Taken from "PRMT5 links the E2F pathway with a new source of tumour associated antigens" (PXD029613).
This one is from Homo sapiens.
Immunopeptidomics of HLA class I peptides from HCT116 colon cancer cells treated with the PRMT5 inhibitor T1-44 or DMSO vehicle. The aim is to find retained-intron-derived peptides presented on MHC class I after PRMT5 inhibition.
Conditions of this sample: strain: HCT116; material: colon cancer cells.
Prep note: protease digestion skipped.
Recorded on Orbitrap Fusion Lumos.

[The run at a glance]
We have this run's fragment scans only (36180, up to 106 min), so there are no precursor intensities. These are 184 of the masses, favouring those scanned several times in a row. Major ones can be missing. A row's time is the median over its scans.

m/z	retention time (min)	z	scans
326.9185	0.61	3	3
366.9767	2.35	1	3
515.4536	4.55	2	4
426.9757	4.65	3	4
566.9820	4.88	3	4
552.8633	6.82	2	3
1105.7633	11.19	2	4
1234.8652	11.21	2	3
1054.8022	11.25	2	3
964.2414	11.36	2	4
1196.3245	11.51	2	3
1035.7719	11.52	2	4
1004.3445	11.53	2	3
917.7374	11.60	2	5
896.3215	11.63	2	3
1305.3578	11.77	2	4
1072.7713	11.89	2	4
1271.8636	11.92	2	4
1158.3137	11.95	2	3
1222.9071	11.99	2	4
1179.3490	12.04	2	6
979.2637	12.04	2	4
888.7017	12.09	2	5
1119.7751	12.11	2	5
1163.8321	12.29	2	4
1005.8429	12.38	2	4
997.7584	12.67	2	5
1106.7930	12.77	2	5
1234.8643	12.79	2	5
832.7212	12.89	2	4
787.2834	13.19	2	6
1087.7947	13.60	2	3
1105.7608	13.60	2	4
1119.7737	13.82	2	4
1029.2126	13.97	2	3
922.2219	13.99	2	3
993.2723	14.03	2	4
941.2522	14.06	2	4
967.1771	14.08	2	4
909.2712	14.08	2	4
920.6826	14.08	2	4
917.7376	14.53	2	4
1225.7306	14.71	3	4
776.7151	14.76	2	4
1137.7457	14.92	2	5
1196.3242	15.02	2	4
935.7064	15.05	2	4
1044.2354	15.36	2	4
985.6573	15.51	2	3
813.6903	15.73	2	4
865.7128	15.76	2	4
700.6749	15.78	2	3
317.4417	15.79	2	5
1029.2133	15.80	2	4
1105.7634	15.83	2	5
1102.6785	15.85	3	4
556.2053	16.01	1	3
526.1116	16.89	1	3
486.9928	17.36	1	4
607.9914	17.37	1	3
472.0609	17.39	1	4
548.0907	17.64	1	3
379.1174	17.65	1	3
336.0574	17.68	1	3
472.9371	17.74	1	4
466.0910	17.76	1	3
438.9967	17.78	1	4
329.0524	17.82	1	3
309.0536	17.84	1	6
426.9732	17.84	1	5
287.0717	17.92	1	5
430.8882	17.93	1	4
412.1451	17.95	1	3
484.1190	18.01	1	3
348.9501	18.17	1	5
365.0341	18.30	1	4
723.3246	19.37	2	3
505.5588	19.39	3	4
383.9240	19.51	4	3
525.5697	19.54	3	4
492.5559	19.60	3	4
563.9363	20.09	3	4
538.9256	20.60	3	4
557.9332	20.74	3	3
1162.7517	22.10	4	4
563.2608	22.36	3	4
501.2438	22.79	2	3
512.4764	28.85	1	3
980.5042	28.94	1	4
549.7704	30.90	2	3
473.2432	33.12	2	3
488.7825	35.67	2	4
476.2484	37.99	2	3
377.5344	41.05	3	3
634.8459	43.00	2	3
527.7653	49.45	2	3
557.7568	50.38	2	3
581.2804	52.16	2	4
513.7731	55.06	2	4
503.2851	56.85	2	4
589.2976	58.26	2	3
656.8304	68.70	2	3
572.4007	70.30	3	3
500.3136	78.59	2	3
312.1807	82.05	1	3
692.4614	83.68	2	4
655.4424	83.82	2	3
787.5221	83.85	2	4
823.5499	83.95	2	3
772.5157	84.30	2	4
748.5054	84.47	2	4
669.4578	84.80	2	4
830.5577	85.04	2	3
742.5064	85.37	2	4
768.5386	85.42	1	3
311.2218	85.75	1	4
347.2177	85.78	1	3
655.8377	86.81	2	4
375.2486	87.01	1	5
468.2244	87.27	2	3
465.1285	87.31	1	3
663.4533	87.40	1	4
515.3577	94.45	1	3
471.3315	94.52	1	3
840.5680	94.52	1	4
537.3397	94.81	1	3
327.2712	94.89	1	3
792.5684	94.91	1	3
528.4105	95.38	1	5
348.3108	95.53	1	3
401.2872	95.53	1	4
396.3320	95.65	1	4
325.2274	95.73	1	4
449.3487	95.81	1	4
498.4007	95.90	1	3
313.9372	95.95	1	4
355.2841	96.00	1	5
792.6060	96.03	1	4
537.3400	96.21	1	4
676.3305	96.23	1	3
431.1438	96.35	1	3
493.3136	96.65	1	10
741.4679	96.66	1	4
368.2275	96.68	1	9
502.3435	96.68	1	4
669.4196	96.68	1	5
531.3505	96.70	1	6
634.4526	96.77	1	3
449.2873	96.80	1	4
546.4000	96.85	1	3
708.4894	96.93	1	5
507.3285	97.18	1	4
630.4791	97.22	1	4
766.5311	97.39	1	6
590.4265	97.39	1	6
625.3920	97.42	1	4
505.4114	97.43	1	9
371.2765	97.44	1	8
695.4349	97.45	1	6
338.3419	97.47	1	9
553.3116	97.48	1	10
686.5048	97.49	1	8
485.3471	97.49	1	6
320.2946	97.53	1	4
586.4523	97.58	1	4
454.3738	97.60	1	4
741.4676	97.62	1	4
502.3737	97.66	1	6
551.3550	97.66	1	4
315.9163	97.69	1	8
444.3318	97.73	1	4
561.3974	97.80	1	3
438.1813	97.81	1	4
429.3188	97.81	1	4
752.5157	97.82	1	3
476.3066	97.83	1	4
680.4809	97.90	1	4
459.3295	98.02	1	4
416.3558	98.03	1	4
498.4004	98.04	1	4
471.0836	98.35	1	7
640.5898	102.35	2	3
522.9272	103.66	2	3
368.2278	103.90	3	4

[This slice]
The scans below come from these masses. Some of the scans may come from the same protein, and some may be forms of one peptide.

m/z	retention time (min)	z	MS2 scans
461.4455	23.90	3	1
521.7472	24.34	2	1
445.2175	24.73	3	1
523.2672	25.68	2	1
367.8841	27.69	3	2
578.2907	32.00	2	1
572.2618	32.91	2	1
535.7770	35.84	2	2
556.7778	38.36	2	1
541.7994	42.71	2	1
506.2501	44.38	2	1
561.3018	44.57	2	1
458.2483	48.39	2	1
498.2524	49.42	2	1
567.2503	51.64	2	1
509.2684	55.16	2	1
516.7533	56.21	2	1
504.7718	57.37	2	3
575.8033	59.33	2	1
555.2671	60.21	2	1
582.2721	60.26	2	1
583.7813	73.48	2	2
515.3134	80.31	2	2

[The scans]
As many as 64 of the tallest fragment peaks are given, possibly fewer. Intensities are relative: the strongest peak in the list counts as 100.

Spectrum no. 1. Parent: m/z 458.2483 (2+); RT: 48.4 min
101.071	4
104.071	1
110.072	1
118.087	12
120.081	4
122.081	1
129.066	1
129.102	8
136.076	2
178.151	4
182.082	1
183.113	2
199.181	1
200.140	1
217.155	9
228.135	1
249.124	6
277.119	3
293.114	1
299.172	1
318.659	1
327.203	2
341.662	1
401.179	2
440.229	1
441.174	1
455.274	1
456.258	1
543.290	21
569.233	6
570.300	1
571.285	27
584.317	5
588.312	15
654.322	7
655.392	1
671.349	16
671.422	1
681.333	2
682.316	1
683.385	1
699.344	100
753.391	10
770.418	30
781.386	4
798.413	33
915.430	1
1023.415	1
Interpreted peaks:
- b6, 699.34
- b7, 798.41
- a7, 770.42
- b5, 571.29
- a5, 543.29
- a6, 671.35
- y1, 118.09
- y2, 217.16
- b7-NH3, 781.39
- imm(Q), 101.07
- y3-H2O, 327.20
- b3, 401.18
- b6-H2O, 681.33
- int ERGI, 456.26
- b6-NH3^2, 341.66
- y6, 671.42
- int QV, 228.14
- b6-NH3, 682.32
- int QV-CO, 200.14
- b4-NH3, 441.17
- int GIQ, 299.17
- int RGIQ, 455.27
Candidates, best first:
1) DERGIQVV 99%
Protein: Replication factor C subunit 4 (RFC4, P35249)

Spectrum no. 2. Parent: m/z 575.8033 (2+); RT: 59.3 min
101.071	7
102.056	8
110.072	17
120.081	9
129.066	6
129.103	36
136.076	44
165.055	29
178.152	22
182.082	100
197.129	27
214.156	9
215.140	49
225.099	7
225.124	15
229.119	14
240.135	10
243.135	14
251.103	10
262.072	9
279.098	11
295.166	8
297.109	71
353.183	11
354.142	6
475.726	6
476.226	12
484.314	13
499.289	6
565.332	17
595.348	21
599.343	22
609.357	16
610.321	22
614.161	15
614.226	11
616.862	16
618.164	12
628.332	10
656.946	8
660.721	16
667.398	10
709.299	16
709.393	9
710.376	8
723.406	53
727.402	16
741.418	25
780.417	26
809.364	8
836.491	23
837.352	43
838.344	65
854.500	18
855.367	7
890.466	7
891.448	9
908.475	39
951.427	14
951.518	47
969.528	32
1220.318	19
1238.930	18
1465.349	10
Interpreted peaks:
- y1, 182.08
- y2, 297.11
- b6-H2O, 723.41
- a2, 215.14
- b8-H2O, 951.52
- imm(Y), 136.08
- y7, 908.48
- b8, 969.53
- y6, 780.42
- b6, 741.42
- b7-H2O, 836.49
- b5-H2O, 610.32
- b7, 854.50
- b2-H2O, 225.12
- b2, 243.14
- int LD, 229.12
- int KELL, 484.31
- b3-H2O, 353.18
- y2-H2O, 279.10
- b5, 628.33
- y7-NH3, 891.45
- a1, 102.06
- y7-H2O, 890.47
- imm(Q), 101.07
- b4, 499.29
Candidates, best first:
1) EIQKELLDY 99%
Protein: Phosphoserine aminotransferase (PSAT1, Q9Y617)

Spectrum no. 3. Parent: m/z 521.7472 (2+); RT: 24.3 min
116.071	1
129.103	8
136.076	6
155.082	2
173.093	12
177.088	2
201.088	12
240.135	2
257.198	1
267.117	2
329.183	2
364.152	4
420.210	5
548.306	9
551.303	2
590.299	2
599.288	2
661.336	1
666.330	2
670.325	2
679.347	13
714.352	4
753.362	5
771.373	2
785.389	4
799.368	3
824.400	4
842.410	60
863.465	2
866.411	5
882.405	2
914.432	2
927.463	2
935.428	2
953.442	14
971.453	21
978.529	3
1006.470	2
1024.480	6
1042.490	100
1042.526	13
Interpreted peaks:
- p, 1042.49
- y7, 842.41
- y8, 971.45
- b8, 953.44
- y6, 679.35
- a2, 173.09
- b2, 201.09
- y5, 548.31
- imm(Y), 136.08
- b7, 866.41
- y4, 420.21
- b3, 364.15
- y7-H2O, 824.40
- y2, 177.09
- b8-H2O, 935.43
- int YMKK, 551.30
- y6-H2O, 661.34
- int KK, 257.20
Candidates, best first:
1) AEYMKKDSA 99%
Protein: Ribonucleoprotein PTB-binding 1 (RAVER1, Q8IY67)
Another precursor seems to contribute: KEAPPM[+15.9949]EKP, 2+, precursor 521.77. Ions: y1 116.07, b3 329.18, b6 670.33, y6 714.35, y7 785.39, b7 799.37, y8 914.43, b8 927.46

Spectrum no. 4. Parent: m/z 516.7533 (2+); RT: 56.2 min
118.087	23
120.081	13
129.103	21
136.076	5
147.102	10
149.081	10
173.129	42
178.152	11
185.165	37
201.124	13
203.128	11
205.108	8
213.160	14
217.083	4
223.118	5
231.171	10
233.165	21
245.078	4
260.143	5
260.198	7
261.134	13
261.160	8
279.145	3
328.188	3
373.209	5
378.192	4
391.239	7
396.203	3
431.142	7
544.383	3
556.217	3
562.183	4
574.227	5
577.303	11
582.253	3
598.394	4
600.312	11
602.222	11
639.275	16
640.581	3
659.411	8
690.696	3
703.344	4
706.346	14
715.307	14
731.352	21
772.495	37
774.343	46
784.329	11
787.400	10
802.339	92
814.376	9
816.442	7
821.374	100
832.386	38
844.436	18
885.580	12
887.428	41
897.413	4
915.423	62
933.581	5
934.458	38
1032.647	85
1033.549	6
Interpreted peaks:
- b7, 802.34
- b8, 915.42
- a7, 774.34
- a2, 173.13
- a8, 887.43
- y7, 832.39
- y1, 118.09
- b6, 639.28
- y2-H2O, 213.16
- b2, 201.12
- b7-H2O, 784.33
- y2, 231.17
- y7-H2O, 814.38
- imm(Y), 136.08
- y6, 703.34
- b8-H2O, 897.41
- b5, 582.25
Candidates, best first:
1) SLEDHGYLV 99%
Protein: Protein RRP5 homolog (PDCD11, Q14690)
Another precursor seems to contribute: FLLDKKIGV, 2+, precursor 516.83. Ions: b2 261.16, y5 544.38, y6 659.41, y7 772.50, y8 885.58

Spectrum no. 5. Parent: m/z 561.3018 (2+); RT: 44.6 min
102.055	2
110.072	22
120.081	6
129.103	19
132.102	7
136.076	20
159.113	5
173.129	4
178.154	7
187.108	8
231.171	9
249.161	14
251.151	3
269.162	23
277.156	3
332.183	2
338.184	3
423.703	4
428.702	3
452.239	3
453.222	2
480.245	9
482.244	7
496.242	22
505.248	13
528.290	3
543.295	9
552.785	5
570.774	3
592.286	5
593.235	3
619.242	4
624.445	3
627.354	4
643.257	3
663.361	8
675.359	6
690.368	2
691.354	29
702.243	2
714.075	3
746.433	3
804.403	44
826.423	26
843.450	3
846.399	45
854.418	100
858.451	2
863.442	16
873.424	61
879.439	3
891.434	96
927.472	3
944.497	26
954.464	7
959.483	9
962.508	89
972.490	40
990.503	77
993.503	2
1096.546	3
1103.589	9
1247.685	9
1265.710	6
Interpreted peaks:
- b7, 891.43
- a8, 962.51
- b8, 990.50
- b7-H2O, 873.42
- b6, 804.40
- b8-H2O, 972.49
- a7, 863.44
- y2, 231.17
- y1, 132.10
- imm(F), 120.08
- b5, 675.36
- p-NH3^2, 552.79
- b4, 528.29
- b5^2, 338.18
- y8, 993.50
- imm(E), 102.06
Candidates, best first:
1) KRNEFESVL 99%
Protein: NCK-interacting protein with SH3 domain (NCKIPSD, Q9NZQ3)

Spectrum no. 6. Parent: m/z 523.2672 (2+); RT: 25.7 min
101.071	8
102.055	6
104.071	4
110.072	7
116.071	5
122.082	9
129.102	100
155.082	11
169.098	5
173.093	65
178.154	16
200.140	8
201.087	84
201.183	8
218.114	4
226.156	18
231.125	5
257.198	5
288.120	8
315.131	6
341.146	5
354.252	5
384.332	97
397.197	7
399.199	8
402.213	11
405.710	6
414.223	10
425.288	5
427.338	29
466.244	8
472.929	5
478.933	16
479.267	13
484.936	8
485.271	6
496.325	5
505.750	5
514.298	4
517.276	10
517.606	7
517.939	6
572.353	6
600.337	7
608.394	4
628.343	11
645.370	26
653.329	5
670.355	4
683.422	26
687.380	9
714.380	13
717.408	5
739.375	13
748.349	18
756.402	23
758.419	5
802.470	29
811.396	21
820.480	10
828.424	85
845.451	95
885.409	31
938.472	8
Interpreted peaks:
- y8, 845.45
- b8, 828.42
- b2, 201.09
- a2, 173.09
- b8-NH3, 811.40
- b7, 714.38
- y8-H2O^2, 414.22
- y6, 687.38
- b3, 288.12
- imm(Q), 101.07
- b9-H2O, 938.47
- b6, 600.34
- imm(E), 102.06
- y3-NH3, 315.13
- b8-H2O^2, 405.71
- y7, 758.42
- b4-H2O, 341.15
- y6-NH3, 670.36
- y2, 218.11
Candidates, best first:
1) AESAKLNNQA 99%
Protein: DNA topoisomerase 2-alpha (TOP2A, P11388)

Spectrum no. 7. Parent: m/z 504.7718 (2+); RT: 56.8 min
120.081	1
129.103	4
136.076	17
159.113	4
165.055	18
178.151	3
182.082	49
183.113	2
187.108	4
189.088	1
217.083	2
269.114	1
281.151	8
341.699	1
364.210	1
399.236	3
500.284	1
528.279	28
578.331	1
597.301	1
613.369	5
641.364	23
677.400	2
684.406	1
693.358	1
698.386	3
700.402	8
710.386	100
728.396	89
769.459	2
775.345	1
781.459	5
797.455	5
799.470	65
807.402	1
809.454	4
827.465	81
Interpreted peaks:
- b6-H2O, 710.39
- b6, 728.40
- b7, 827.47
- a7, 799.47
- y1, 182.08
- b4, 528.28
- b5, 641.36
- imm(Y), 136.08
- y2, 281.15
- a6, 700.40
- a5, 613.37
- int SV, 187.11
- b7-H2O, 809.45
- int SV-CO, 159.11
- b3, 399.24
- a4, 500.28
Candidates, best first:
1) RELEISVY 99%
Protein: Serine/threonine-protein kinase N2 (PKN2, Q16513)

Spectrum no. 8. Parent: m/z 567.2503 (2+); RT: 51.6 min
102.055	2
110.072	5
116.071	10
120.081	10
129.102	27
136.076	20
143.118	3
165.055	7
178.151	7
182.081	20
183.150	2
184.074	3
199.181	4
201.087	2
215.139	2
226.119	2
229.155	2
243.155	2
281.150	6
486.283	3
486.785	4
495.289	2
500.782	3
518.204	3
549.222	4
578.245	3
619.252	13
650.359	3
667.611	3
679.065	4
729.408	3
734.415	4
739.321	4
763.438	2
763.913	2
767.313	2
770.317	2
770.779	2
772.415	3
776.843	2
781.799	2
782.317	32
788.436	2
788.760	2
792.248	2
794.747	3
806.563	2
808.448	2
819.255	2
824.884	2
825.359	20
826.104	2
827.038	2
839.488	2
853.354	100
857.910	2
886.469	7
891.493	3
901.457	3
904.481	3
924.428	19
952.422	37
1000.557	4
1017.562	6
Interpreted peaks:
- b7, 853.35
- b8, 952.42
- b6, 782.32
- imm(Y), 136.08
- y1, 182.08
- a7, 825.36
- a8, 924.43
- b5, 619.25
- y2, 281.15
- b4, 518.20
Candidates, best first:
1) RMDDTYAVY 99%
Protein: Mucolipin-3 (MCOLN3, Q8TDD5)

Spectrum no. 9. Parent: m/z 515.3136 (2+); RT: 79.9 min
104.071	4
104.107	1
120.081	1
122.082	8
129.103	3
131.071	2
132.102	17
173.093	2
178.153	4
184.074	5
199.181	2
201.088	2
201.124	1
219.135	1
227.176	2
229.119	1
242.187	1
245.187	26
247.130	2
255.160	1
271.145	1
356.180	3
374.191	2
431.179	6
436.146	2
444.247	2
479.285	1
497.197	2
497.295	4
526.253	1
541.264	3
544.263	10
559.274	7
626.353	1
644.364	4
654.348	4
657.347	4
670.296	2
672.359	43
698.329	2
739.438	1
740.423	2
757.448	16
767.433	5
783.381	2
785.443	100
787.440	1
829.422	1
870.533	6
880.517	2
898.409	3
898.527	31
Interpreted peaks:
- b7, 785.44
- b6, 672.36
- b8, 898.53
- y2, 245.19
- y1, 132.10
- a7, 757.45
- b5, 559.27
- int LSDD, 431.18
- a8, 870.53
- b7-H2O, 767.43
- a6, 644.36
- b6-H2O, 654.35
- b5-H2O, 541.26
- b8-H2O, 880.52
- y2-H2O, 227.18
- b4, 444.25
- int LS, 201.12
- b2, 242.19
- int DL, 229.12
Candidates, best first:
1) KLSDDLILL 99%
Protein: Mediator of RNA polymerase II transcription subunit 13 (MED13, Q9UHV7)

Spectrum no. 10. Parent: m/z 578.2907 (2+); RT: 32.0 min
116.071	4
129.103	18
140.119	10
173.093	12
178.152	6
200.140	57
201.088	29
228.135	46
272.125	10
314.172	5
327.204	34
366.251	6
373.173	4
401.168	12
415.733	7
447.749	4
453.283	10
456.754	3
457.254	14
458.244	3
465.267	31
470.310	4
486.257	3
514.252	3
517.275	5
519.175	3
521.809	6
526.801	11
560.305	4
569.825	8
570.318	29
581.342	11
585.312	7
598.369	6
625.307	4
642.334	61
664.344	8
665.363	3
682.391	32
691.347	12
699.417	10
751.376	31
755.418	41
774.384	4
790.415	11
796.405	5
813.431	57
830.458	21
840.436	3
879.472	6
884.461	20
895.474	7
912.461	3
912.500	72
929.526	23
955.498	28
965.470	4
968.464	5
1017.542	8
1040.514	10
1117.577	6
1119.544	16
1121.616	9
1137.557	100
Interpreted peaks:
- y6, 642.33
- y7, 755.42
- b2, 201.09
- y9, 955.50
- y8, 884.46
- y4, 457.25
- b4, 401.17
- a2, 173.09
- b10, 1040.51
- b3, 272.13
- y5, 585.31
- int AEL, 314.17
- y1, 116.07
- y6-NH3, 625.31
- a4, 373.17
- b5, 514.25
- b9, 912.46
- a5, 486.26
Candidates, best first:
1) AEAELGQGRQP 99%
Protein: Mitochondrial ribosome-associated GTPase 2 (MTG2, Q9H4K7)

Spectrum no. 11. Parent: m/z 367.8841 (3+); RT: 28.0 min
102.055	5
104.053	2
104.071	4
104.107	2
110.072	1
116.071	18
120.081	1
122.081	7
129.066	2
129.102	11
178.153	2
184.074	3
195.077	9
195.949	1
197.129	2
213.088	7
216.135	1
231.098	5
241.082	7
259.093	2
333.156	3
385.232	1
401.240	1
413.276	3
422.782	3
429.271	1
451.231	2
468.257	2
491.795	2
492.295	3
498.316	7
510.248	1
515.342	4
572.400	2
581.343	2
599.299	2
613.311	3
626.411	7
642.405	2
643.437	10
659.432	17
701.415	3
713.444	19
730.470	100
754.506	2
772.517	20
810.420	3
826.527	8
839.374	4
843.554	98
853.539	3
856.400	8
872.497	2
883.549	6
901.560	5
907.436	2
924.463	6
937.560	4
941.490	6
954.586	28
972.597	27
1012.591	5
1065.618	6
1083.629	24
Interpreted peaks:
- y6, 730.47
- y7, 843.55
- y8-H2O, 954.59
- y8, 972.60
- y6-NH3, 713.44
- y5, 643.44
- y7-NH3, 826.53
- b2-H2O, 241.08
- y4-NH3, 498.32
- y5-NH3, 626.41
- a2, 231.10
- a1, 102.06
- b8, 1012.59
- y4, 515.34
- y7-H2O^2, 413.28
- b2, 259.09
- y3-NH3, 385.23
- int SK, 216.14
Candidates, best first:
1) EELSKLRRA 99%
Protein: Programmed cell death 6-interacting protein (PDCD6IP, Q8WUM4)

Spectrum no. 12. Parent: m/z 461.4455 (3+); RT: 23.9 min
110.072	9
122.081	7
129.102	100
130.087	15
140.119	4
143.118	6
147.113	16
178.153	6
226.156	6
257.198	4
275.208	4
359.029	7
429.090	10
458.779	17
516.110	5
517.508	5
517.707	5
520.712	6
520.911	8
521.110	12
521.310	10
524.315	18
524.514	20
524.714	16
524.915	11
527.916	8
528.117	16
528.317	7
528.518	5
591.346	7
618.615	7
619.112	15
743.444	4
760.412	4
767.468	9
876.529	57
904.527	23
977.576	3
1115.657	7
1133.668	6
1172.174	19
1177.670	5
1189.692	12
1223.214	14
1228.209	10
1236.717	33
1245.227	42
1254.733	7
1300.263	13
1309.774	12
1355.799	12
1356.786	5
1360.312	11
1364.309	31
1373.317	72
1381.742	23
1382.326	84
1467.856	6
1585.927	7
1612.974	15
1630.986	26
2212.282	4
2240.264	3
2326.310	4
Interpreted peaks: none made
Candidates, best first: not identified

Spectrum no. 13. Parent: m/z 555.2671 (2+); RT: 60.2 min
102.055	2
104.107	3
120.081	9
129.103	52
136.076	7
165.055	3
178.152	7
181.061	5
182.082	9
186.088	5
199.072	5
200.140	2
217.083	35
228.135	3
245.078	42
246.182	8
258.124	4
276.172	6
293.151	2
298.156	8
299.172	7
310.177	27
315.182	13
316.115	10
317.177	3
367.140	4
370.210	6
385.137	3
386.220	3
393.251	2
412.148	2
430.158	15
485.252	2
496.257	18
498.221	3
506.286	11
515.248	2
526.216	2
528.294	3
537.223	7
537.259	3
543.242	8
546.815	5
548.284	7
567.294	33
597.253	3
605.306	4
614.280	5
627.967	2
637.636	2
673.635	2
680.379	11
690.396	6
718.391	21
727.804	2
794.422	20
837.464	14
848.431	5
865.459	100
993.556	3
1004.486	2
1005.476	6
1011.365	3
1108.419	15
Interpreted peaks:
- y7, 865.46
- b2, 245.08
- a2, 217.08
- y4, 567.29
- y2, 310.18
- y6, 794.42
- y3, 496.26
- b4, 430.16
- int WK, 315.18
- y5, 680.38
- b3, 316.12
- y1, 182.08
- b5, 543.24
- int ANI, 299.17
- imm(Y), 136.08
- int ANIA, 370.21
- int AN, 186.09
- b6, 614.28
- y7-NH3, 848.43
- int AW, 258.12
- int AWK, 386.22
- int NI, 228.14
- b6-NH3, 597.25
- b5-NH3, 526.22
- b4-H2O, 412.15
- int NIAW, 485.25
- y2-NH3, 293.15
- int NI-CO, 200.14
- a5, 515.25
- imm(E), 102.06
Candidates, best first:
1) DEANIAWKY 99%
Protein: Mediator of RNA polymerase II transcription subunit 13 (MED13, Q9UHV7)

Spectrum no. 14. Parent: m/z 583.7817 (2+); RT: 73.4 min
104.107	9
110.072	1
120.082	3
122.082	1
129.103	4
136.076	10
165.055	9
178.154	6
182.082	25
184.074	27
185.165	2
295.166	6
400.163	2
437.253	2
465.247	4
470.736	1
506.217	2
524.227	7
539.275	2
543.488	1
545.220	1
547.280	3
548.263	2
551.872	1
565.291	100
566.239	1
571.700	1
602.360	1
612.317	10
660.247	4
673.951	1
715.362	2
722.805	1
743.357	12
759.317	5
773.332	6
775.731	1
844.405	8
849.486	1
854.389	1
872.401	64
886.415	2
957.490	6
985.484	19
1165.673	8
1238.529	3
Interpreted peaks:
- b7, 872.40
- y1, 182.08
- b8, 985.48
- b6, 743.36
- imm(Y), 136.08
- b5, 612.32
- a7, 844.41
- y2, 295.17
- a8, 957.49
- b4, 465.25
- imm(F), 120.08
- a2, 185.17
- int DHF, 400.16
- a6, 715.36
- a4, 437.25
- int HFME, 545.22
- imm(H), 110.07
- b7-H2O, 854.39
Candidates, best first:
1) LVDHFMELY 99%
Protein: TELO2-interacting protein 1 homolog (TTI1, O43156)

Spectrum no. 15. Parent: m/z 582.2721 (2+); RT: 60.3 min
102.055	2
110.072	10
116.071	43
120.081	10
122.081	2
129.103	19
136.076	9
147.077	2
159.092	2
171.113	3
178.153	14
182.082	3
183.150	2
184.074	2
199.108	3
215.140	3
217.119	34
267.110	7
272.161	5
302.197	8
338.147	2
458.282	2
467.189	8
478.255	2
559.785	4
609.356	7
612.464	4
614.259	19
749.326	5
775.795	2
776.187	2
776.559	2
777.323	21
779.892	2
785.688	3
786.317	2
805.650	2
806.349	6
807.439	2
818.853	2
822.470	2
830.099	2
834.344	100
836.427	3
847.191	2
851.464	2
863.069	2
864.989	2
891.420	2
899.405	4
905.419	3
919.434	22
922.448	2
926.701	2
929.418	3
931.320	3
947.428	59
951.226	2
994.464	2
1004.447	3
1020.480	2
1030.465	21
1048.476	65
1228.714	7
Interpreted peaks:
- b7, 834.34
- b9, 1048.48
- b8, 947.43
- y1, 116.07
- y2, 217.12
- a8, 919.43
- b6, 777.32
- b9-H2O, 1030.47
- b5, 614.26
- imm(F), 120.08
- imm(H), 110.07
- imm(Y), 136.08
- b4, 467.19
- b2, 267.11
- a7, 806.35
- a6, 749.33
- int GIT, 272.16
- int IT, 215.14
- int GI, 171.11
- b8-H2O, 929.42
- y2-H2O, 199.11
- a9, 1020.48
- imm(E), 102.06
- b3, 338.15
Candidates, best first:
1) HEAEFYGITP 99%
Protein: BTB/POZ domain-containing protein KCTD3 (KCTD3, Q9Y597)

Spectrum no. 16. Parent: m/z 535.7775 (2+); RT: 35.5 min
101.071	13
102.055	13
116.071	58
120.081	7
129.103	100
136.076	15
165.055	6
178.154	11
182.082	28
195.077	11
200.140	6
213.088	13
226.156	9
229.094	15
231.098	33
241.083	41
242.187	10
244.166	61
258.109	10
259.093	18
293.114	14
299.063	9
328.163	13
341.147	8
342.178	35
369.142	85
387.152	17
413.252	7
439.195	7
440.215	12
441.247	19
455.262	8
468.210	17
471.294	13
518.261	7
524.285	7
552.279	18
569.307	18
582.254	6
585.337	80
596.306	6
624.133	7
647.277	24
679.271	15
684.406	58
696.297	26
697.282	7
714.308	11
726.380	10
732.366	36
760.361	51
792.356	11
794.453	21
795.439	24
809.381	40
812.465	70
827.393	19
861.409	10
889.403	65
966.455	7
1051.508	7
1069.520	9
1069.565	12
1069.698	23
Interpreted peaks:
- b3-H2O, 369.14
- y5, 585.34
- y7, 812.47
- y2, 244.17
- y1, 116.07
- y6, 684.41
- b2-H2O, 241.08
- b7-H2O, 809.38
- int QVN, 342.18
- a2, 231.10
- b6-H2O, 696.30
- y7-NH3, 795.44
- int VNNI, 441.25
- b7, 827.39
- b2, 259.09
- b4-H2O, 468.21
- b3, 387.15
- int NN, 229.09
- int VNN, 328.16
- imm(Q), 101.07
- a1, 102.06
- y4, 471.29
- b6, 714.31
- int EQ, 258.11
- int IK, 242.19
- y2-H2O, 226.16
- b6-NH3, 697.28
- b5-H2O, 582.25
Candidates, best first:
1) EEQVNNIKP 99%
Protein: Protein diaphanous homolog 3 (DIAPH3, Q9NSV4)

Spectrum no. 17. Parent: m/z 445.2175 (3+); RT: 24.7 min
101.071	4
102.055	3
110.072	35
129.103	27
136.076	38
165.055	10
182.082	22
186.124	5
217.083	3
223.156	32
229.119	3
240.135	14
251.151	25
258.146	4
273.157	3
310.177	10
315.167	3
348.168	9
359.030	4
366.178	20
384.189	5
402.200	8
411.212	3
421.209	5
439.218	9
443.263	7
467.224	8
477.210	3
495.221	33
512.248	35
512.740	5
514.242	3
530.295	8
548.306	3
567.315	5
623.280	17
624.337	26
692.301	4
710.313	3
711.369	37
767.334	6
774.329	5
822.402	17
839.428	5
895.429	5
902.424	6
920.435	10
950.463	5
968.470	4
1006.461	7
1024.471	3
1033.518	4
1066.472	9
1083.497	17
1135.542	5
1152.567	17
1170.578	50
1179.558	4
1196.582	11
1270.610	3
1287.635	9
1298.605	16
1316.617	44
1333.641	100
Interpreted peaks:
- p, 1333.64
- imm(Y), 136.08
- y6, 711.37
- imm(H), 110.07
- b4, 495.22
- a2, 223.16
- y5, 624.34
- b2, 251.15
- y1, 182.08
- b3, 366.18
- b10, 1152.57
- y7-NH3, 822.40
- b5, 623.28
- y9, 1083.50
- int KE-H2O, 240.14
- y10, 1196.58
- y2, 310.18
- y3, 439.22
- b3-H2O, 348.17
- y9-NH3, 1066.47
- int SGKE, 402.20
- a4, 467.22
- b9-H2O, 1006.46
- int GKEK, 443.26
- b7, 767.33
- b9^2, 512.74
- y7, 839.43
- int GK, 186.12
- y4, 567.32
- b8, 895.43
- y3-H2O, 421.21
- b10-NH3, 1135.54
- y8-H2O, 950.46
- y8, 968.47
- b6-H2O, 692.30
- imm(Q), 101.07
- int KE, 258.15
- y10-NH3, 1179.56
- b9, 1024.47
- int ID, 229.12
- int SGK, 273.16
- y7-H2O^2, 411.21
- int GKE, 315.17
- b6, 710.31
- imm(E), 102.06
- b4-H2O, 477.21
Candidates, best first:
1) HIDEQSGKEKY 99%
Protein: DNA-directed RNA polymerase III subunit RPC1 (POLR3A, O14802)

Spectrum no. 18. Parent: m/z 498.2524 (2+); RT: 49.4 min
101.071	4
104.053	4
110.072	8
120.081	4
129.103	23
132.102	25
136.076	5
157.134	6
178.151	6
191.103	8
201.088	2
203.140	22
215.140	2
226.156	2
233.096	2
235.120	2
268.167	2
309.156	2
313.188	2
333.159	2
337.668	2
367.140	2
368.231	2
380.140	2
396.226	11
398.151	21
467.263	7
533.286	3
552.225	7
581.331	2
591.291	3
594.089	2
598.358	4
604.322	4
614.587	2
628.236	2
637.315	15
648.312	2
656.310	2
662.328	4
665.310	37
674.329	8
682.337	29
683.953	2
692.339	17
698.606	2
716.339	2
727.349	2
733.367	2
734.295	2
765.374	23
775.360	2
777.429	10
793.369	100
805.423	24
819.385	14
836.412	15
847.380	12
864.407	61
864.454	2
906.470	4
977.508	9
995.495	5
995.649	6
Interpreted peaks:
- b7, 793.37
- b8, 864.41
- b6, 665.31
- y1, 132.10
- a7, 765.37
- y2, 203.14
- b3, 398.15
- a6, 637.32
- a8, 836.41
- b8-NH3, 847.38
- int PGLQ, 396.23
- imm(H), 110.07
- b5, 552.23
- int PGLQA, 467.26
- p, 995.50
- y6, 598.36
- imm(M), 104.05
- imm(Q), 101.07
- y3-H2O, 313.19
- b6^2, 333.16
- b7-H2O, 775.36
- int PGL, 268.17
- int HP, 235.12
- y6-NH3, 581.33
- y8, 864.45
- b3-H2O, 380.14
- a2, 233.10
Candidates, best first:
1) MEHPGLQAI 99%
Protein: TELO2-interacting protein 1 homolog (TTI1, O43156)

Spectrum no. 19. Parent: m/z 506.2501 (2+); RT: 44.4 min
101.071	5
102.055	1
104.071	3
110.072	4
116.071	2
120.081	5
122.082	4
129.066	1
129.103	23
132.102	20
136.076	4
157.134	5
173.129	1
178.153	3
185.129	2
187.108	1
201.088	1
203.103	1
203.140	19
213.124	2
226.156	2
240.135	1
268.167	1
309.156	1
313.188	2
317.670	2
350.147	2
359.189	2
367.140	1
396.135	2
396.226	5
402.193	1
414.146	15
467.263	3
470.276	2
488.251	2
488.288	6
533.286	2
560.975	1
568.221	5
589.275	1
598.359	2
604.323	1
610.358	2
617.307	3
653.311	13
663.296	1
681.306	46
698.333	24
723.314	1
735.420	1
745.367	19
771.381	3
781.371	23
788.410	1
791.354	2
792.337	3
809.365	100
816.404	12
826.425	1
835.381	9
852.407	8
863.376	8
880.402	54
Relative to scan 18, the neutral mass is about 16.00 Da heavier. The peaks in common include that scan's y1, y2 and y6. Shifted by that mass: scan 18's b3 to 414.15, b5 to 568.22, b6 to 681.31, b7 to 809.37, b8 to 880.40.
Interpreted peaks:
- b7, 809.37
- b8, 880.40
- b6, 681.31
- a7, 781.37
- y1, 132.10
- y2, 203.14
- b7-CH4SO, 745.37
- b3, 414.15
- a6, 653.31
- b8-CH4SO, 816.40
- a8, 852.41
- b8-NH3, 863.38
- b5, 568.22
- int PGLQ, 396.23
- imm(Q), 101.07
- imm(H), 110.07
- b6-CH4SO, 617.31
- b7-NH3, 792.34
- int PGLQA, 467.26
- y3-H2O, 313.19
- b3-CH4SO, 350.15
- y6, 598.36
- y2-H2O, 185.13
- b3-H2O, 396.14
- b7-H2O, 791.35
- imm(E), 102.06
- b6-H2O, 663.30
- int PGL, 268.17
- y7, 735.42
Candidates, best first:
1) M[+15.9949]EHPGLQAI 99%
Protein: TELO2-interacting protein 1 homolog (TTI1, O43156)

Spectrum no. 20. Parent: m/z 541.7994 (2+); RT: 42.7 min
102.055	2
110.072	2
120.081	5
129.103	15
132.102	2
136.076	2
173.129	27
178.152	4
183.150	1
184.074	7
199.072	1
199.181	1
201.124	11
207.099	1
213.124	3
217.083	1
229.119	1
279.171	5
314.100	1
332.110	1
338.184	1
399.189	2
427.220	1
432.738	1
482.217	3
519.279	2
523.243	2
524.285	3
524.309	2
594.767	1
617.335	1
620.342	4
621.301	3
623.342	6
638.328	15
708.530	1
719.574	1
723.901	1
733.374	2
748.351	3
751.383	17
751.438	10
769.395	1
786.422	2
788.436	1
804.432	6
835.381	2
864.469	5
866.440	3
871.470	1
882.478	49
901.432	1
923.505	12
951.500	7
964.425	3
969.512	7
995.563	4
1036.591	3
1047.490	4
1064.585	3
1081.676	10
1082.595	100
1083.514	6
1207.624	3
Interpreted peaks:
- p, 1082.60
- y7, 882.48
- a2, 173.13
- a8, 923.51
- b2, 201.12
- y6, 751.44
- b8, 951.50
- y5, 623.34
- b7, 804.43
- y7-H2O, 864.47
- imm(F), 120.08
- y2, 279.17
- y8, 995.56
- imm(E), 102.06
- y1, 132.10
- b7-H2O, 786.42
- y7-H2O^2, 432.74
Candidates, best first:
1) SIMKKSEFL 99%
Protein: DNA-directed RNA polymerase III subunit RPC1 (POLR3A, O14802)
Another precursor seems to contribute: ESDINSVRY, 2+, precursor 541.76. Ions: b2 217.08, b3 332.11, y2 338.18, y4 524.29, y5 638.33, y7 866.44

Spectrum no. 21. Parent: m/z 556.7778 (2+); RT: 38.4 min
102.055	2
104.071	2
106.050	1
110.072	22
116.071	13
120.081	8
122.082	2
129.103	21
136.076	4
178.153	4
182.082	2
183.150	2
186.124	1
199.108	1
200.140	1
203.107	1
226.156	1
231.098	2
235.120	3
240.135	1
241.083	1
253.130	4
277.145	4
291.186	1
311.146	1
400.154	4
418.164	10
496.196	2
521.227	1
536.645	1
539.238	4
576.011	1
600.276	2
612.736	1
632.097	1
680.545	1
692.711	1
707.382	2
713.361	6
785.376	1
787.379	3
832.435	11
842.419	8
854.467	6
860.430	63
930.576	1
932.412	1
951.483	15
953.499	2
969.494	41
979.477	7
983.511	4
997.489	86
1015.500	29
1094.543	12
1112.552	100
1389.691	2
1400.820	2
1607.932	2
Interpreted peaks:
- p, 1112.55
- b8, 997.49
- b7, 860.43
- a8, 969.49
- imm(H), 110.07
- y1, 116.07
- a7, 832.44
- imm(F), 120.08
- b7-H2O, 842.42
- b8-H2O, 979.48
- b6, 713.36
- y7, 854.47
- y2, 253.13
- y8, 983.51
- y2-H2O, 235.12
- a1, 102.06
- a2, 231.10
- b5, 600.28
- b2-H2O, 241.08
Candidates, best first:
1) EENARLFHP 99%
Protein: Serine hydroxymethyltransferase, cytosolic (SHMT1, P34896)

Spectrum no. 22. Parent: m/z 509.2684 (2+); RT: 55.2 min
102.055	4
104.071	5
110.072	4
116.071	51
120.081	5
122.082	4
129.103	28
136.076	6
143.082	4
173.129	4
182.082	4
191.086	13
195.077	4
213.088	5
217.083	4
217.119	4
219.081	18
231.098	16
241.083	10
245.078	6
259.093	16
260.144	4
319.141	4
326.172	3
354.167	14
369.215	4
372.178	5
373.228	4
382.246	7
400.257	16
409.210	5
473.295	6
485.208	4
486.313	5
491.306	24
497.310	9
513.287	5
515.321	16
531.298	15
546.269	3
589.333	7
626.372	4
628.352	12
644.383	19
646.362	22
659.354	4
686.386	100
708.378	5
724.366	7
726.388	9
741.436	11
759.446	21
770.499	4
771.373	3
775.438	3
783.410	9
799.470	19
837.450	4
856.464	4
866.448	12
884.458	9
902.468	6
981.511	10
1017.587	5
Interpreted peaks:
- y1, 116.07
- y6, 646.36
- y7, 759.45
- b2, 259.09
- y5, 515.32
- int KIGT, 400.26
- a2, 231.10
- b3-H2O, 354.17
- y6-H2O, 628.35
- y7-H2O, 741.44
- b2-H2O, 241.08
- b7-H2O, 783.41
- b8-H2O, 884.46
- y5-H2O, 497.31
- b6-H2O, 726.39
- b8, 902.47
- b3, 372.18
- int LMKI, 486.31
- a1, 102.06
- b4-H2O, 485.21
- y2, 217.12
- y4-H2O, 369.22
- int LMK, 373.23
Candidates, best first:
1) EELMKIGTP 99%
Protein: Heat shock protein 105 kDa (HSPH1, Q92598)

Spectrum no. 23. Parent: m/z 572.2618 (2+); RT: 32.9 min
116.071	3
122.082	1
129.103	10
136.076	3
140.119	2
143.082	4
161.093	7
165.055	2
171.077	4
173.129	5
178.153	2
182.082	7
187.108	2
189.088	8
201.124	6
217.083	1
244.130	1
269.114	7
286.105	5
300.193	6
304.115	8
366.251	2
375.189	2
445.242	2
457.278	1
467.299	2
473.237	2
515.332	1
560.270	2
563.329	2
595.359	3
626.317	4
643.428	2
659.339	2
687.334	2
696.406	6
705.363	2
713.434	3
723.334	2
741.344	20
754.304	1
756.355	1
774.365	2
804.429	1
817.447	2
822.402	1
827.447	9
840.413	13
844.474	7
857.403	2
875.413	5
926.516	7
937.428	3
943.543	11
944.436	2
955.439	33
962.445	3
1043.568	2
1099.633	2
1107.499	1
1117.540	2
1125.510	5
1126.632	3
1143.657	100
Interpreted peaks:
- y9, 955.44
- y7, 741.34
- y8, 840.41
- b3, 304.12
- b2, 189.09
- a2, 161.09
- y1, 182.08
- y2, 269.11
- b3-H2O, 286.11
- b9, 875.41
- y6, 626.32
- b2-H2O, 171.08
- b10, 962.45
- y9-H2O, 937.43
- imm(Y), 136.08
- b10-H2O, 944.44
- b9-H2O, 857.40
- y7-H2O, 723.33
- y8-H2O, 822.40
Candidates, best first:
1) STDVDKTGASY 99%
Protein: Eukaryotic translation initiation factor 2A (EIF2A, Q9BY44)

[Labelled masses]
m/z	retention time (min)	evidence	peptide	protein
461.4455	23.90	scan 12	unknown	-
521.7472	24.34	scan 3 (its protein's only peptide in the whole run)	AEYMKKDSA	RAVER1 (rests on one peptide)
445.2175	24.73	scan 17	HIDEQSGKEKY	POLR3A
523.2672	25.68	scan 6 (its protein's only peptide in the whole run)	AESAKLNNQA	TOP2A (rests on one peptide)
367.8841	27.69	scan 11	EELSKLRRA	PDCD6IP
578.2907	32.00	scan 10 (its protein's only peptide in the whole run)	AEAELGQGRQP	MTG2 (rests on one peptide)
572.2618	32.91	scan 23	STDVDKTGASY	EIF2A
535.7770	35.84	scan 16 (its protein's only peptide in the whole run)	EEQVNNIKP	DIAPH3 (rests on one peptide)
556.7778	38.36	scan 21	EENARLFHP	SHMT1
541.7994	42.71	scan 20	SIMKKSEFL	POLR3A
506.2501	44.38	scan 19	M[+15.9949]EHPGLQAI	TTI1
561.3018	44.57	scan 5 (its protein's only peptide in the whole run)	KRNEFESVL	NCKIPSD (rests on one peptide)
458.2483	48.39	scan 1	DERGIQVV	RFC4
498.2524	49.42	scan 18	MEHPGLQAI	TTI1
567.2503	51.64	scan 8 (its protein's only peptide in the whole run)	RMDDTYAVY	MCOLN3 (rests on one peptide)
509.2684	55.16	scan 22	EELMKIGTP	HSPH1
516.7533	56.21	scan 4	SLEDHGYLV	PDCD11
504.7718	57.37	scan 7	RELEISVY	PKN2
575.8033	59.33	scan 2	EIQKELLDY	PSAT1
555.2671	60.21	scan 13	DEANIAWKY	MED13
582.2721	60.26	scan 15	HEAEFYGITP	KCTD3
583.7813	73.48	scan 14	LVDHFMELY	TTI1
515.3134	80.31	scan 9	KLSDDLILL	MED13

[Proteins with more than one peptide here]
- Scans 9 and 13: 2 peptides of Mediator of RNA polymerase II transcription subunit 13 (MED13, Q9UHV7). These scans cover residues 609-617 and 1183-1191 of its 2174 residues.
- Scans 14, 18 and 19: 2 peptides of TELO2-interacting protein 1 homolog (TTI1, O43156). These scans cover residues 504-512 and 587-595 of its 1089 residues.
- Scans 17 and 20: 2 peptides of DNA-directed RNA polymerase III subunit RPC1 (POLR3A, O14802). These scans cover residues 951-959 and 1213-1223 of its 1390 residues.